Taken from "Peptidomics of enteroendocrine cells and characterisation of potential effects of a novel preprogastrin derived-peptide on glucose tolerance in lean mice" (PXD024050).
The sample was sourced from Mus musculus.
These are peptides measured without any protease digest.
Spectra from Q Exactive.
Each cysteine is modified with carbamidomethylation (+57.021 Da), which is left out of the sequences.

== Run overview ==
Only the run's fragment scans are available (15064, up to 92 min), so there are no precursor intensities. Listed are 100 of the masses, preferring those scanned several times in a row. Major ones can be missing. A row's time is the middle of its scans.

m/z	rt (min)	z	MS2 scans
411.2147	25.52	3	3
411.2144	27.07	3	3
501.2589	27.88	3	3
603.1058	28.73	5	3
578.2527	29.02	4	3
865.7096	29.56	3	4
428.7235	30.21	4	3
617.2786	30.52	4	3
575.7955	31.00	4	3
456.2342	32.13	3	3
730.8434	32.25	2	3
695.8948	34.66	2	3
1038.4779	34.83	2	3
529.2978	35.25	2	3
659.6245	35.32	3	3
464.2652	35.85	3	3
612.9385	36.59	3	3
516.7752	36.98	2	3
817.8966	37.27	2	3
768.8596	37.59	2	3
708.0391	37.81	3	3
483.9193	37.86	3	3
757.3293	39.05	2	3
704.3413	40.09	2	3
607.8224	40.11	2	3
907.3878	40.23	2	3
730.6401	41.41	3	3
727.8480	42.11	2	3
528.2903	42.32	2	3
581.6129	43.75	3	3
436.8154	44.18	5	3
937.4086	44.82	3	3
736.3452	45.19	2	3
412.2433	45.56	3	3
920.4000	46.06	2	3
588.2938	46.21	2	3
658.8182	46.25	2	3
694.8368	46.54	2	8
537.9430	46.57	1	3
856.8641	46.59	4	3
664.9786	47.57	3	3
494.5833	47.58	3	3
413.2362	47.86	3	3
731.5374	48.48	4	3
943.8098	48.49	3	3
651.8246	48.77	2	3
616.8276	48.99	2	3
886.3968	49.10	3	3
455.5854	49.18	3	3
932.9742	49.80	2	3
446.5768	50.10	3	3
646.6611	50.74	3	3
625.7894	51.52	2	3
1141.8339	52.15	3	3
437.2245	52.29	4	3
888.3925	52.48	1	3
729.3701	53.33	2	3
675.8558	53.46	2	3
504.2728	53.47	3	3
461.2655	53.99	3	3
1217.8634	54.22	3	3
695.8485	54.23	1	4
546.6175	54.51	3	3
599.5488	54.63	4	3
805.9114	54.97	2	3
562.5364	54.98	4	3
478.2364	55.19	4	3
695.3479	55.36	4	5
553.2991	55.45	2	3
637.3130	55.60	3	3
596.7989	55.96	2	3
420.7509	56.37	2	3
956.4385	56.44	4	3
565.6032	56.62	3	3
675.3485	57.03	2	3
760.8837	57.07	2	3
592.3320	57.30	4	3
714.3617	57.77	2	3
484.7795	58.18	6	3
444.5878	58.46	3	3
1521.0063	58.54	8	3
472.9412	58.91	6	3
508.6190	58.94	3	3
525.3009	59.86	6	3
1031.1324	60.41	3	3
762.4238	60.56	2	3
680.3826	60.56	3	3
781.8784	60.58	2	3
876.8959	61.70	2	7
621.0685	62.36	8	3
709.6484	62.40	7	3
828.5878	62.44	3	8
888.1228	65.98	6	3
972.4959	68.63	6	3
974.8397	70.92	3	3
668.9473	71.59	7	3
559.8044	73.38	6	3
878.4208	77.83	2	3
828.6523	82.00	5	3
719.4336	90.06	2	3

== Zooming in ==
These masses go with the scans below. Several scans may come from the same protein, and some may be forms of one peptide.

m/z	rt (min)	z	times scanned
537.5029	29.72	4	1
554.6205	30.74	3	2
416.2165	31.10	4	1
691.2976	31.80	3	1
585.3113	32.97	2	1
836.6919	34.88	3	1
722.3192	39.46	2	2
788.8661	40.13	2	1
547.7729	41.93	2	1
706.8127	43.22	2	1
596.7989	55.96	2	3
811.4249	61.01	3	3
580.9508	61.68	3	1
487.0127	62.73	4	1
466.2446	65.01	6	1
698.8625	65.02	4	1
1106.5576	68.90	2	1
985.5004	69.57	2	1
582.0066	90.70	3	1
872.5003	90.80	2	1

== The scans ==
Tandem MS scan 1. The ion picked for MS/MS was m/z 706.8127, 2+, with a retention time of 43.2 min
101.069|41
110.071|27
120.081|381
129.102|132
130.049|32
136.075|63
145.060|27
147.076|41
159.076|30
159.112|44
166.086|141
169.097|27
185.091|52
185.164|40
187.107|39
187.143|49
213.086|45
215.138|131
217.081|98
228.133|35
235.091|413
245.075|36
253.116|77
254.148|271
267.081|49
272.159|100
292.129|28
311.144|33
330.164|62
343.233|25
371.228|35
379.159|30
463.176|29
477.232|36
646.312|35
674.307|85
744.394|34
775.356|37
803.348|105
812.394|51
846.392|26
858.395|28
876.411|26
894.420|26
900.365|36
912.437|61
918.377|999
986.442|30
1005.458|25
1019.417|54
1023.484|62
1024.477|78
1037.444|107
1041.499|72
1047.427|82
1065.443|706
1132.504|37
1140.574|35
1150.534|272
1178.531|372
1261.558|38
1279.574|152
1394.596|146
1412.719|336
Marked peaks:
120.08: imm F
159.11: a2
169.10: b2-H2O
187.11: b2
187.14: int. LT-CO
215.14: int. LT
217.08: y2-H2O
235.09: y2
245.08: int. ED
330.16: y3-H2O
477.23: y4-H2O
646.31: a6
674.31: b6
775.36: a7
803.35: b7
900.37: b8-H2O
918.38: b8
1037.44: a9
1047.43: b9-H2O
1065.44: b9
1150.53: a10
1178.53: b10
1261.56: b11-H2O
1279.57: b11
Possible peptides: {"SVRDSEEDFLTD": "99%"}
Source protein: Caspase-1 (Casp1, P29452)

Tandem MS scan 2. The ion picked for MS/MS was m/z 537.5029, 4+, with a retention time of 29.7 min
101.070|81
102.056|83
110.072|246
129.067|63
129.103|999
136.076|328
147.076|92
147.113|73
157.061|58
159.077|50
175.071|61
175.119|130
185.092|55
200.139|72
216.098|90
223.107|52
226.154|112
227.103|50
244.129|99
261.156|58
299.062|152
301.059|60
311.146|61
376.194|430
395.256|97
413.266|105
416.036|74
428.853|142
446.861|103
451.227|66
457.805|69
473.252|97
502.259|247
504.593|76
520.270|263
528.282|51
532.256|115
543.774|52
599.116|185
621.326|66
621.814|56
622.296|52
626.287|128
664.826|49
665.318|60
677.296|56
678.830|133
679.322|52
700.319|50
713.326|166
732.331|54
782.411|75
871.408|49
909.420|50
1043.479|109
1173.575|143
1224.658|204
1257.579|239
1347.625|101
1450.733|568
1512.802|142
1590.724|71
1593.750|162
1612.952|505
Marked peaks:
101.07: imm Q
136.08: imm Y
175.12: y1
200.14: b2
376.19: y4
543.77: b11++
622.30: b13-NH3++
626.29: y6
665.32: b14-H2O++
713.33: y7
1173.58: b12
1347.63: b14
1590.72: b17-H2O
Possible peptides: {"AKPRNQGGYGGSSSSSSYGSGR": "90%"}
Source protein: Heterogeneous nuclear ribonucleoprotein A1 (Hnrnpa1, P49312)

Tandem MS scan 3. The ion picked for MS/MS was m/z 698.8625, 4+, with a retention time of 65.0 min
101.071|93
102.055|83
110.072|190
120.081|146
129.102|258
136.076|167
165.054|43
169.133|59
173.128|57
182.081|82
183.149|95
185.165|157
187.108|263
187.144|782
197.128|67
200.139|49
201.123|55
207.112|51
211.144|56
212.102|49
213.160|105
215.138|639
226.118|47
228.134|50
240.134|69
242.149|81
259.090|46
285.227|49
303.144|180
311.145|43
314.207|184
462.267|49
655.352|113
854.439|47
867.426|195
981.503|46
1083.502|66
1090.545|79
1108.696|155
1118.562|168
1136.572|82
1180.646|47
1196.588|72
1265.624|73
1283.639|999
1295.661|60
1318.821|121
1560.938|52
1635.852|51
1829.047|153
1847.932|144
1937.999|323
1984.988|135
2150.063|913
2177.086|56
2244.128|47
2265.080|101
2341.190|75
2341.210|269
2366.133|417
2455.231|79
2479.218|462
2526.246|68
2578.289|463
Marked peaks:
102.06: imm E
110.07: imm H
120.08: imm F
185.17: int. LV-CO
187.14: a2
197.13: b2-H2O
213.16: int. LV
215.14: b2
303.14: y2
314.21: b3
1265.62: y9-H2O
1283.64: y9
1938.00: y15
2150.06: y17
2265.08: y18
2366.13: y19
2479.22: y20
2578.29: y21
Possible peptides: {"TLVLTDPDAPSRKDPKFREWHHF": "90%"}
Source protein: Phosphatidylethanolamine-binding protein 1 (Pebp1, P70296)

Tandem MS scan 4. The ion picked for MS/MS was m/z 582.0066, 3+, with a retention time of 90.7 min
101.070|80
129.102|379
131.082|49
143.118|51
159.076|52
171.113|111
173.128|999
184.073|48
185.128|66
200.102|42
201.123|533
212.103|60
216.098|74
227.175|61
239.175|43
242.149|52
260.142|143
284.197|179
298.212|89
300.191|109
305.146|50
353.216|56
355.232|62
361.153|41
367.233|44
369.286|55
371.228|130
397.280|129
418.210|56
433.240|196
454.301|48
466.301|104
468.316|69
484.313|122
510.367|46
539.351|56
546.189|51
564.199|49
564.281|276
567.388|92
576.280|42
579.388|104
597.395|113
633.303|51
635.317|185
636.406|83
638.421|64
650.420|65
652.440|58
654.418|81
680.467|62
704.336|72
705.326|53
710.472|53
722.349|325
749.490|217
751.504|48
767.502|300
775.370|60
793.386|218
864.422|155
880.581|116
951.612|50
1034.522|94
Marked peaks:
101.07: imm Q
131.08: int. AS-CO
143.12: int. VA-CO
159.08: int. AS
171.11: int. VA
173.13: a2
185.13: int. AI
200.10: y2-H2O
201.12: b2
216.10: int. SQ
227.18: int. IL
242.15: int. GLA
260.14: int. MK
284.20: int. VAI
298.21: int. AIL
300.19: b3
305.15: y3
353.22: b4-H2O
355.23: int. LGLA
361.15: int. ASAM
371.23: b4
397.28: int. VAIL
418.21: int. SAMK
433.24: y4
466.30: b5-H2O
484.31: b5
564.28: y5
579.39: b6-H2O
597.40: b6
635.32: y6
704.34: y7-H2O
705.33: y7-NH3
722.35: y7
749.49: b8-H2O
767.50: b8
775.37: y8-H2O
793.39: y8
864.42: y9
880.58: b9
1034.52: y11
Possible peptides: {"TVVAILLGLAASAMKSQA": "99%"}
Source protein: HIG1 domain family member 2A (Higd2a, Q9CQJ1)

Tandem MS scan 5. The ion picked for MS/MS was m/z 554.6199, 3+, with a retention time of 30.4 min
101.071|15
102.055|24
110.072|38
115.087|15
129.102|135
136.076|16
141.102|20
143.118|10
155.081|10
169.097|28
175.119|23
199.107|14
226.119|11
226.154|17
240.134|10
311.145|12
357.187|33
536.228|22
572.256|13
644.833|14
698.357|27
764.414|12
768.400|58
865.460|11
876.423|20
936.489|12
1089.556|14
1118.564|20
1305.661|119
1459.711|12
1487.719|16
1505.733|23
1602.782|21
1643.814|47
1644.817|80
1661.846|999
Marked peaks:
102.06: imm E
175.12: y1
357.19: b3
698.36: y8
764.41: b7
876.42: b8-NH3
1118.56: b11
1305.66: y14
1487.72: b16
1505.73: y16
1661.85: prec
Possible peptides: {"RAEPPGREAPGPAGSGR": "90%"}
Source protein: Telomerase RNA component interacting RNase (Trir, Q9D735)

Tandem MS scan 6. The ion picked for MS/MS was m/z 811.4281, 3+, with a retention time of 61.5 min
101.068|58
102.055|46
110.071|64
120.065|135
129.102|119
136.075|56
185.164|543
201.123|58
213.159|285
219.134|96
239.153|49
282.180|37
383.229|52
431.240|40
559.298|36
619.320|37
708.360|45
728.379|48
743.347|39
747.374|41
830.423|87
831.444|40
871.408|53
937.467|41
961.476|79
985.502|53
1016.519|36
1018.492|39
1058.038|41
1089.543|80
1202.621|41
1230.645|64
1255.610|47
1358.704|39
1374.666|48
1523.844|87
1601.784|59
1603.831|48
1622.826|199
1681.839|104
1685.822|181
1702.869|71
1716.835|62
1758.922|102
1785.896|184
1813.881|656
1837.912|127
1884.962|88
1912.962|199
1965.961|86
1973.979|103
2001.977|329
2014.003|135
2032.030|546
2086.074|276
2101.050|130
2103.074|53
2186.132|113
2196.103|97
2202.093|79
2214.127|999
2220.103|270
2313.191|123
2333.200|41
Marked peaks:
102.06: y1-H2O
110.07: imm H
120.07: y1
185.16: a2
201.12: y2-H2O
213.16: b2
219.13: y2
282.18: b3-H2O
383.23: b4-H2O
431.24: int. PPHV
559.30: int. PPHVQ
830.42: y7
961.48: y8
1016.52: y18++
1058.04: y19-H2O++
1089.54: y9
1202.62: y10
1230.65: b12
1374.67: y12
1601.78: y14
1758.92: b16
1837.91: y16
2014.00: y18-H2O
2032.03: y18
2086.07: b19
2186.13: a20
2196.10: b20-H2O
2202.09: y20-H2O
2214.13: b20
2220.10: y20
2313.19: b21
2333.20: y21
Possible peptides: {"VLSTPPHVQVGDIQMRPTEQVT": "99%"}
Source protein: Dehydrogenase/reductase SDR family member 11 (Dhrs11, Q3U0B3)

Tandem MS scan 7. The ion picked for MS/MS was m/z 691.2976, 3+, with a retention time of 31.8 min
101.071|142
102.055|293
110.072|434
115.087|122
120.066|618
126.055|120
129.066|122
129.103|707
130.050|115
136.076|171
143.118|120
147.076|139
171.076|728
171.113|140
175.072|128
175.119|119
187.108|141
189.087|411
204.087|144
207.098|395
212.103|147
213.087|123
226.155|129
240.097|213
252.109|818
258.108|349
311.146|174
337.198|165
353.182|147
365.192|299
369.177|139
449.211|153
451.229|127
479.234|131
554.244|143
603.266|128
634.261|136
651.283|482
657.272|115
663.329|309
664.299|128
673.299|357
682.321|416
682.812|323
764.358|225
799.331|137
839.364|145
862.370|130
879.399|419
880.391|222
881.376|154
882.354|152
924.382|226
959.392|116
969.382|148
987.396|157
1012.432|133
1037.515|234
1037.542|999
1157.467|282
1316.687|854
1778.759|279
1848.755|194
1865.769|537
Marked peaks:
102.06: y1-H2O
110.07: imm H
120.07: y1
147.08: int. SS-CO
175.07: int. SS
189.09: y2-H2O
207.10: y2
213.09: int. DP
252.11: b3
337.20: a4
365.19: b4
479.23: b5
634.26: b7-NH3
651.28: b7
673.30: b13-NH3++
764.36: b8
839.36: b16++
862.37: b9-NH3
879.40: b9
881.38: b17-NH3++
924.38: b18-H2O++
1778.76: b17
1848.76: b18-NH3
1865.77: b18
Possible peptides: {"GGHLNGDLDPDDREEGTSST": "99%"}
Source protein: Methionine aminopeptidase 2 (Metap2, O08663)

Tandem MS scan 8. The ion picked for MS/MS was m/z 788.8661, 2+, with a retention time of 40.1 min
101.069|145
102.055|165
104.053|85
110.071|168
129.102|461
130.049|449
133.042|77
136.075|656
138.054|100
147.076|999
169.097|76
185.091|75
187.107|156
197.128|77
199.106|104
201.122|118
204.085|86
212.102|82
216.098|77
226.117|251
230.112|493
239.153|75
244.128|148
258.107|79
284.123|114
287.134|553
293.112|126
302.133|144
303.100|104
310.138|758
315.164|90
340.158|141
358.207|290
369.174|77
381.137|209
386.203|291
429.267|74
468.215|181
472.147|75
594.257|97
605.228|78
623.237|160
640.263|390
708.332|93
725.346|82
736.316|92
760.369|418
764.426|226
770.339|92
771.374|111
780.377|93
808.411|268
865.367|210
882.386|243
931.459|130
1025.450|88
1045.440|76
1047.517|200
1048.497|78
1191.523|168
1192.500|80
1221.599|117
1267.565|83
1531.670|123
Marked peaks:
101.07: imm Q
102.06: imm E
130.05: y1-NH3
136.08: imm Y
147.08: y1
197.13: int. VP
212.10: b2-H2O
226.12: int. PQ
230.11: b2
287.13: b3
293.11: y2-NH3
310.14: y2
340.16: int. PQN
358.21: a4
369.17: b4-NH3
386.20: b4
468.22: int. PQNQ
640.26: int. PQNQGD
708.33: b7-NH3
725.35: b7
1025.45: b10
1191.52: y10
Possible peptides: {"TQGVPQNQGDLEYQ": "99%"}
Source protein: Junction plakoglobin (Jup, Q02257)

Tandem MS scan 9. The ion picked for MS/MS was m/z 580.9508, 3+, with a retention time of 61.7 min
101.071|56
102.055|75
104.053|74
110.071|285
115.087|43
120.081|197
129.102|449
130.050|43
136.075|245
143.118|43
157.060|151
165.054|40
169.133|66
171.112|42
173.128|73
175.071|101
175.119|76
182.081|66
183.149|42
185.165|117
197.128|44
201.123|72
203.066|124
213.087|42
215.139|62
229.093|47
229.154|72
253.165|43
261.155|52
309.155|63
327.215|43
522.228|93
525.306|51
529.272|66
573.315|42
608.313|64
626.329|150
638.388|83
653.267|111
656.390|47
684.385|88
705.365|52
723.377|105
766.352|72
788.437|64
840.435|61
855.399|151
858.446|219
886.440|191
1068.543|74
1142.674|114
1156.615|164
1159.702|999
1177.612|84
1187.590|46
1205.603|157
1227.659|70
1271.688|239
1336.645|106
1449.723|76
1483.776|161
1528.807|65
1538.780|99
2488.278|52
Marked peaks:
104.05: imm M
110.07: imm H
136.08: imm Y
175.07: a2
203.07: b2
327.22: int. GLR
522.23: int. PTADH
529.27: b5
608.31: b6-H2O
626.33: b6
653.27: int. PTADHM
705.37: b7-H2O
723.38: b7
855.40: y8
858.45: a8
886.44: b8
1538.78: y14
Possible peptides: {"SDGLRPPYPTADHMLA": "90%"}
Source protein: Junction plakoglobin (Jup, Q02257)

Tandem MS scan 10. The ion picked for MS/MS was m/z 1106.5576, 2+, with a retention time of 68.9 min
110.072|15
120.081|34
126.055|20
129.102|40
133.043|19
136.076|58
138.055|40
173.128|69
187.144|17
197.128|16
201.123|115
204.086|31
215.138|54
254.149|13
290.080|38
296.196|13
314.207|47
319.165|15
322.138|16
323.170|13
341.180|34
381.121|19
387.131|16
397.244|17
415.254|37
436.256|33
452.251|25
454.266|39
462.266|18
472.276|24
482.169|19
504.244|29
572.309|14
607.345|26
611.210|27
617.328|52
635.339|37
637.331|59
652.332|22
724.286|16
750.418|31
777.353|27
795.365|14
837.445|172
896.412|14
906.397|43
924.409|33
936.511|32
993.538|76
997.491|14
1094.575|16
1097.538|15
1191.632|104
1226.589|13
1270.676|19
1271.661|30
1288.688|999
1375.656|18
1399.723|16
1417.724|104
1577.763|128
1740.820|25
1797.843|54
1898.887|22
Marked peaks:
133.04: imm C(cam)
136.08: imm Y
173.13: a2
187.14: int. LT-CO
197.13: int. LT-H2O
201.12: b2
215.14: int. LT
290.08: int. CE
296.20: b3-H2O
314.21: b3
322.14: int. TGY
381.12: int. GYC
387.13: int. CEP
397.24: b4-H2O
415.25: b4
452.25: int. PPTGV
454.27: b5-H2O
472.28: b5
482.17: int. TGYC
607.35: a6
617.33: b6-H2O
635.34: b6
637.33: y5
750.42: y6
777.35: b7-H2O
795.37: b7
837.45: y7
896.41: a8
906.40: b8-H2O
924.41: b8
936.51: y8
993.54: y9
997.49: y18-H2O++
1094.58: y10
1097.54: prec-H2O++
1191.63: y11
1270.68: y12-H2O
1271.66: y12-NH3
1288.69: y12
1375.66: b13
1399.72: y13-H2O
1417.72: y13
1577.76: y14
1740.82: y15
1797.84: y16
1898.89: y17
Possible peptides: {"SLLTGYCEPPTGVSLREGLY": "90%"}
Source protein: Cytochrome c1, heme protein, mitochondrial (Cyc1, Q9D0M3)

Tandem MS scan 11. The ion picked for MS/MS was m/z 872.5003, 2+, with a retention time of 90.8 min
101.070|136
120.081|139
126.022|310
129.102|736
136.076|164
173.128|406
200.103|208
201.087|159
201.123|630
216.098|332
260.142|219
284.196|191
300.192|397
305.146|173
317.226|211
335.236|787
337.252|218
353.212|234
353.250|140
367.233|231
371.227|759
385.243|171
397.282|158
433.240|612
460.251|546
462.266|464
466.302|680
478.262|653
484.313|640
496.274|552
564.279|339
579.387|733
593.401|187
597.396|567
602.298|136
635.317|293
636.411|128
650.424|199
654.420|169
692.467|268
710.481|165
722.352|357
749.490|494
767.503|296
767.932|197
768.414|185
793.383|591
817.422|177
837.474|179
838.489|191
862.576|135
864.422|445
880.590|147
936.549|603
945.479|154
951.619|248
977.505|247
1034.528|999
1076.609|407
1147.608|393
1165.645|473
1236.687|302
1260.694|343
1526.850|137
Same neutral mass as scan 4, in a different charge state and at about the same time. The peaks in common include that scan's y3, y4, y5, y6, y7, y8, y9 and y11.
Marked peaks:
101.07: imm Q
173.13: a2
200.10: y2-H2O
201.09: y2-NH3
201.12: b2
216.10: int. SQ
260.14: int. MK
284.20: int. VAI
300.19: b3
305.15: y3
371.23: b4
397.28: int. VAIL
433.24: y4
466.30: b5-H2O
484.31: b5
564.28: y5
579.39: b6-H2O
597.40: b6
635.32: y6
692.47: b7-H2O
710.48: b7
722.35: y7
749.49: b8-H2O
767.50: b8
793.38: y8
862.58: b9-H2O
864.42: y9
880.59: b9
951.62: b10
977.51: y10
1034.53: y11
1147.61: y12
1260.69: y13
1526.85: y16-NH3
Possible peptides: {"TVVAILLGLAASAMKSQA": "90%"}
Source protein: HIG1 domain family member 2A (Higd2a, Q9CQJ1)

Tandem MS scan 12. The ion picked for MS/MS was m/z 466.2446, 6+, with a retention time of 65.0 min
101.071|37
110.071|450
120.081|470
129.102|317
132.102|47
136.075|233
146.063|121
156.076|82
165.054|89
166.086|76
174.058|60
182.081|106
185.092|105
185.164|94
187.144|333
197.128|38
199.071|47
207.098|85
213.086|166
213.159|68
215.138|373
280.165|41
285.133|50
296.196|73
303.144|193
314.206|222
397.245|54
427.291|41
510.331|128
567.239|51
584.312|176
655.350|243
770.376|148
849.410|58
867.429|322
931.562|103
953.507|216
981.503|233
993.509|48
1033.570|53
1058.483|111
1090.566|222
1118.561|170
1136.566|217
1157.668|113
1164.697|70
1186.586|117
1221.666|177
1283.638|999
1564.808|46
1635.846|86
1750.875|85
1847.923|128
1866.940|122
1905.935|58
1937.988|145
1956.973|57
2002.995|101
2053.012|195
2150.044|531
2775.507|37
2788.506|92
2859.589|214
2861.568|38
The same neutral mass as scan 3, in a different charge state and at about the same time. The peaks in common include that scan's b2, b3, y2, y9, y15 and y17.
Marked peaks:
110.07: imm H
120.08: imm F
166.09: y1
185.09: int. PS
185.16: int. LV-CO
187.14: a2
197.13: b2-H2O
213.09: int. DP
213.16: int. LV
215.14: b2
285.13: y2-H2O
296.20: b3-H2O
303.14: y2
314.21: b3
427.29: b4
510.33: b5-H2O
584.31: int. PSRKD
1058.48: y7
1186.59: y8
1283.64: y9
1866.94: y14
1937.99: y15
2053.01: y16
2150.04: y17
Possible peptides: {"TLVLTDPDAPSRKDPKFREWHHF": "99%"}
Source protein: Phosphatidylethanolamine-binding protein 1 (Pebp1, P70296)

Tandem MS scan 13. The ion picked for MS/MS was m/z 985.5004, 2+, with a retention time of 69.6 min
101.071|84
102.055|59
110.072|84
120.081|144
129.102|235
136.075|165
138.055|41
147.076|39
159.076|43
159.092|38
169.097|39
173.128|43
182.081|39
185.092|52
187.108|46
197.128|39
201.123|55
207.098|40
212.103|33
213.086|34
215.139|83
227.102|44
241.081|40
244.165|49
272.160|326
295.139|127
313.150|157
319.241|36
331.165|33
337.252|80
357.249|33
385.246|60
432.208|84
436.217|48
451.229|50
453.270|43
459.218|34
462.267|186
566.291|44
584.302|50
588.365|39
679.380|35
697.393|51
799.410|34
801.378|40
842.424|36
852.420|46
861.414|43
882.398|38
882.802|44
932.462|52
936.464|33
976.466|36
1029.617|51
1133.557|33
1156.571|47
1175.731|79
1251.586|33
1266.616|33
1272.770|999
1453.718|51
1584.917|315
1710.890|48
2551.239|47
Marked peaks: nothing assigned
Possible peptides: unassigned

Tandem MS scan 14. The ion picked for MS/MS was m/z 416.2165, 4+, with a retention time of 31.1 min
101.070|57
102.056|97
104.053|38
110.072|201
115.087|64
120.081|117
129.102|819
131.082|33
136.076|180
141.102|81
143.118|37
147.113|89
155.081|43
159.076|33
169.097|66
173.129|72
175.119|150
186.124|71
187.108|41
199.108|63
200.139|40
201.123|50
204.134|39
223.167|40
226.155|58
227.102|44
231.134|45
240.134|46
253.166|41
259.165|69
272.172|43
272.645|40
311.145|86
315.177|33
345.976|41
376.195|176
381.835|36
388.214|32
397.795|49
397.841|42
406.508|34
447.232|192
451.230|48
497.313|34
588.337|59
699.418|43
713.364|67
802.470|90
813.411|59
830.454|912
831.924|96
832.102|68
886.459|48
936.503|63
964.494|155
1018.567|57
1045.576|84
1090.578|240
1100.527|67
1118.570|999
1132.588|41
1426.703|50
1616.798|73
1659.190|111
Marked peaks:
102.06: imm E
175.12: y1
272.65: y6++
376.20: y4
447.23: y5
936.50: a9
964.49: b9
1090.58: a11
1118.57: b11
Possible peptides: {"RAEPPGREAPGPAGSGR": "90%"}
Source protein: Telomerase RNA component interacting RNase (Trir, Q9D735)

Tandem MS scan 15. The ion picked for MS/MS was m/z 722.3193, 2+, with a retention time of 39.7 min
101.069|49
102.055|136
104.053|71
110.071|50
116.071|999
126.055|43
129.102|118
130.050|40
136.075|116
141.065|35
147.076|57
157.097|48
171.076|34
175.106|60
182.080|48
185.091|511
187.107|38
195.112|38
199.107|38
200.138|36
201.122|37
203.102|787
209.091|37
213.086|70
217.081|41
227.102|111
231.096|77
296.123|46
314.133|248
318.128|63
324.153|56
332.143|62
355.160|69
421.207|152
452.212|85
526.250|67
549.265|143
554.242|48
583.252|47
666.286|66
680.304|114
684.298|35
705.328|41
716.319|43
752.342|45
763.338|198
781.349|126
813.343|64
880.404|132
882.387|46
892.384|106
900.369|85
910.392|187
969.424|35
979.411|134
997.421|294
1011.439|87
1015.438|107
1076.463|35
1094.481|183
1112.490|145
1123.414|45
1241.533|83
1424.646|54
Marked peaks:
101.07: imm Q
102.06: imm E
104.05: imm M
116.07: y1
175.11: a2
185.09: b2-H2O
195.11: int. PP
199.11: int. EP-CO
203.10: b2
209.09: int. EP-H2O
213.09: int. TE-H2O
217.08: int. ES
227.10: int. EP
231.10: int. TE
314.13: b3-H2O
318.13: int. TES
324.15: int. EPP
332.14: b3
355.16: int. PEQ
421.21: int. EPPP
452.21: int. PPEQ
526.25: b5
549.27: int. PPPEQ
583.25: int. PPEQM
680.30: int. PPPEQM
684.30: int. PPEQMT
752.34: b7
880.40: b8
900.37: y8-H2O
997.42: y9-H2O
1011.44: b9
1015.44: y9
1094.48: b10-H2O
1112.49: b10
1241.53: b11
Possible peptides: {"TTEPPPEQMTESP": "99%"}
Source protein: Tumor protein D52 (Tpd52, Q62393)

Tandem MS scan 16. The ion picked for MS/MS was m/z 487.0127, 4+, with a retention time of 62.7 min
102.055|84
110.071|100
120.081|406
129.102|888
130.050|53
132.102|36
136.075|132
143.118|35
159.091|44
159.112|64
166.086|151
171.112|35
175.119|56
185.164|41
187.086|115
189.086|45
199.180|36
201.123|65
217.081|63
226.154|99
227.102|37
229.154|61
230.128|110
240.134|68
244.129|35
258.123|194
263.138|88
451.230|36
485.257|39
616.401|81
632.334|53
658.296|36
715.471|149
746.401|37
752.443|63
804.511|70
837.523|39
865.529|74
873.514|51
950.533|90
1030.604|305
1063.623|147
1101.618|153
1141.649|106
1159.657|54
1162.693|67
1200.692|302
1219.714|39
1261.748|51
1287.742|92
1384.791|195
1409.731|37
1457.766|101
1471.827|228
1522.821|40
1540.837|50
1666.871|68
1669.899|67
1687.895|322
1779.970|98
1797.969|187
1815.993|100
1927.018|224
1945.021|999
Marked peaks:
102.06: a1
120.08: imm F
130.05: b1
166.09: y1
226.15: y5+++
240.13: b2-H2O
658.30: b6
752.44: int. PEQLRK
804.51: y6
1030.60: y8
1159.66: y9
1287.74: y10
1384.79: y11
1471.83: y12
1666.87: b14
1669.90: y14-H2O
1687.90: y14
1779.97: b15
1797.97: y15-H2O
1815.99: y15
Possible peptides: {"[Acetyl]-SKSESPKEPEQLRKLF": "90%"}
Source protein: Heterogeneous nuclear ribonucleoprotein A1 (Hnrnpa1, P49312)

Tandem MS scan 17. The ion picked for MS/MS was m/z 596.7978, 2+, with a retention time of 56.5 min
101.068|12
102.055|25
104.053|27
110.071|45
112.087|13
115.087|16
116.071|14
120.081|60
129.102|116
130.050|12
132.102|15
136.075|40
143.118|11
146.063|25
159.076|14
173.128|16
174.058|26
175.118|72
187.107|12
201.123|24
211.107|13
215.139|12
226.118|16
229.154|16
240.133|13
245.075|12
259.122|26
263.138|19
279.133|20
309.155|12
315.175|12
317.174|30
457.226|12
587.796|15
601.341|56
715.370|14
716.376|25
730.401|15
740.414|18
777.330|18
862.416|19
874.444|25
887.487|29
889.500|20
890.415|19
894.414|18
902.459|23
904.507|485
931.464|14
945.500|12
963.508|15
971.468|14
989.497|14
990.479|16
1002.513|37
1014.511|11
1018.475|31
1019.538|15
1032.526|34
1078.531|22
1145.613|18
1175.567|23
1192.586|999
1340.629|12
Marked peaks: nothing assigned
Possible peptides: unidentified

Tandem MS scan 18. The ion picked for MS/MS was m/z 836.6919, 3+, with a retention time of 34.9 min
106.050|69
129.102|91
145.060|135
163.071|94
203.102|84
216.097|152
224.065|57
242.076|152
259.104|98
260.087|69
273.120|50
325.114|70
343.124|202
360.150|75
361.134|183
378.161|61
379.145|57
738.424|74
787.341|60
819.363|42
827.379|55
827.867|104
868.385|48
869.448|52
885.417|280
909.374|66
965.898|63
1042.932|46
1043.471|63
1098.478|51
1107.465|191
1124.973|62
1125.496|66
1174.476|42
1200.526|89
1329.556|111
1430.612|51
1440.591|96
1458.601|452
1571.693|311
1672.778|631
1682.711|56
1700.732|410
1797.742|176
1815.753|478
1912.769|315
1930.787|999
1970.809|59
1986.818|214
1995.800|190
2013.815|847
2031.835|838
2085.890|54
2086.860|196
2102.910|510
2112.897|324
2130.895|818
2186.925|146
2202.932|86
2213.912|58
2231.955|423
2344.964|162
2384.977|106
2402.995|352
Marked peaks:
106.05: y1
145.06: y2-H2O
163.07: y2
216.10: int. TN
259.10: y3-H2O
260.09: y3-NH3
273.12: int. TNG
360.15: y4-H2O
361.13: y4-NH3
378.16: y4
868.39: b8-NH3
885.42: b8
965.90: b17++
1107.47: b20-H2O++
1200.53: b11
1329.56: b12
1430.61: a13
1440.59: b13-H2O
1458.60: b13
1571.69: b14
1682.71: b15-H2O
1700.73: b15
1797.74: b16-H2O
1815.75: b16
1912.77: b17-H2O
1930.79: b17
2013.82: b18-H2O
2031.84: b18
2102.91: a19
2112.90: b19-H2O
2130.90: b19
2231.96: b20
2403.00: b22
Possible peptides: {"ERRSGPSDEGEEEIEDDTVTNGS": "99%"}
Source protein: U2 small nuclear ribonucleoprotein A' (Snrpa1, P57784)

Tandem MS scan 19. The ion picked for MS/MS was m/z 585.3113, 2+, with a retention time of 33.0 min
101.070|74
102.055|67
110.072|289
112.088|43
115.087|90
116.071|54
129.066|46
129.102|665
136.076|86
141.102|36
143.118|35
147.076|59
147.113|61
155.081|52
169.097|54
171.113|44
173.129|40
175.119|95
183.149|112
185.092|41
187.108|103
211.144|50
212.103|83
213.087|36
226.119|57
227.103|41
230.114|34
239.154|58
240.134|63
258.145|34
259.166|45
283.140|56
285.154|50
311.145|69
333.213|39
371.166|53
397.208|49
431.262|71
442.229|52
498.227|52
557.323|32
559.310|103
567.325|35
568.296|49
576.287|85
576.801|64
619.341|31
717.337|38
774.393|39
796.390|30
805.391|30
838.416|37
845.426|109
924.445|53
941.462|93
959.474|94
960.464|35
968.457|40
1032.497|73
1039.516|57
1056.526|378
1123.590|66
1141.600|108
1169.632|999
Marked peaks:
101.07: imm Q
102.06: imm E
183.15: a2
211.14: b2
283.14: int. PNA
333.21: y3
442.23: int. PESK
498.23: int. PNASQ
559.31: y5
576.80: prec-NH3++
774.39: y7
845.43: y8
924.45: b9
941.46: y9-H2O
959.47: y9
1039.52: y10-NH3
1056.53: y10
Possible peptides: {"IPNASQPESKV": "99%"}
Source protein: 14-3-3 protein zeta/delta (Ywhaz, P63101)

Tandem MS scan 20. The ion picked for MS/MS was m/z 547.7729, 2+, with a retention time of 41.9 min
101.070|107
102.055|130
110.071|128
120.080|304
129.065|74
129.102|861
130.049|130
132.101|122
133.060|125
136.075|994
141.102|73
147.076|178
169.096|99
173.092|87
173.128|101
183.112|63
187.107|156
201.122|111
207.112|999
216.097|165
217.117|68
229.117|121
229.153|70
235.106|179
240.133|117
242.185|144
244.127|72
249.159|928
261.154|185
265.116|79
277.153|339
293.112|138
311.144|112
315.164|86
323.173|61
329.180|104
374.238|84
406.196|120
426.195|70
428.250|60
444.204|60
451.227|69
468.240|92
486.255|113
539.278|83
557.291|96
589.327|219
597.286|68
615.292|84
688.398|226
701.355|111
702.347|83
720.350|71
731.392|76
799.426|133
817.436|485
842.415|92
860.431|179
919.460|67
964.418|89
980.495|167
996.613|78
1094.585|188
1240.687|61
Marked peaks:
102.06: imm E
120.08: imm F
132.10: y1
207.11: a2
229.12: y2-NH3
235.11: b2
311.14: b5++
486.26: int. EEKV
702.35: b6-H2O
720.35: b6
731.39: y6
842.42: y7-H2O
860.43: y7
Possible peptides: {"SFEEKVENL": "99%"}
Source protein: Tumor protein D52 (Tpd52, Q62393)

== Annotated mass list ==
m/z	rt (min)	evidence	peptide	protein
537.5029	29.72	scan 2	AKPRNQGGYGGSSSSSSYGSGR	Hnrnpa1
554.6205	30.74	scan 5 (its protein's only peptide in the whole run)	RAEPPGREAPGPAGSGR	Trir (rests on one peptide)
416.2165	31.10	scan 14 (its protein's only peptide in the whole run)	RAEPPGREAPGPAGSGR	Trir (rests on one peptide)
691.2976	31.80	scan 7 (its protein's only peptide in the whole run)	GGHLNGDLDPDDREEGTSST	Metap2 (rests on one peptide)
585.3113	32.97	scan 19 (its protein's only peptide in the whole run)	IPNASQPESKV	Ywhaz (rests on one peptide)
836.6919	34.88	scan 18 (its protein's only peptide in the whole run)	ERRSGPSDEGEEEIEDDTVTNGS	Snrpa1 (rests on one peptide)
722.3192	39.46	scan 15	TTEPPPEQMTESP	Tpd52
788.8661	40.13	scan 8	TQGVPQNQGDLEYQ	Jup
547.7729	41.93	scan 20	SFEEKVENL	Tpd52
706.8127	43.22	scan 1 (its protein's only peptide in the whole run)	SVRDSEEDFLTD	Casp1 (rests on one peptide)
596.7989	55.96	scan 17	unassigned	-
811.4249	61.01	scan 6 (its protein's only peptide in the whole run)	VLSTPPHVQVGDIQMRPTEQVT	Dhrs11 (rests on one peptide)
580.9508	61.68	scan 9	SDGLRPPYPTADHMLA	Jup
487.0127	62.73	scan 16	[Acetyl]-SKSESPKEPEQLRKLF	Hnrnpa1
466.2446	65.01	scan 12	TLVLTDPDAPSRKDPKFREWHHF	Pebp1
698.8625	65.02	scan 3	TLVLTDPDAPSRKDPKFREWHHF	Pebp1
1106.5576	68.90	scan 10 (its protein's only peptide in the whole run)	SLLTGYCEPPTGVSLREGLY	Cyc1 (rests on one peptide)
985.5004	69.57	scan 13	unassigned	-
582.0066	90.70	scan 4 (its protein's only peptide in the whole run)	TVVAILLGLAASAMKSQA	Higd2a (rests on one peptide)
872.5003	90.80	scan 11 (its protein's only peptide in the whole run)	TVVAILLGLAASAMKSQA	Higd2a (rests on one peptide)

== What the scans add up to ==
- Scans 2 and 16: 2 peptides of Heterogeneous nuclear ribonucleoprotein A1 (Hnrnpa1, P49312). These scans cover residues 2-17 and 297-318 of its 320 residues.
- Scans 8 and 9: 2 peptides of Junction plakoglobin (Jup, Q02257). These scans cover residues 62-75 and 730-745 of its 745 residues.
- Scans 15 and 20: 2 peptides of Tumor protein D52 (Tpd52, Q62393). These scans cover residues 175-183 and 212-224 of its 224 residues.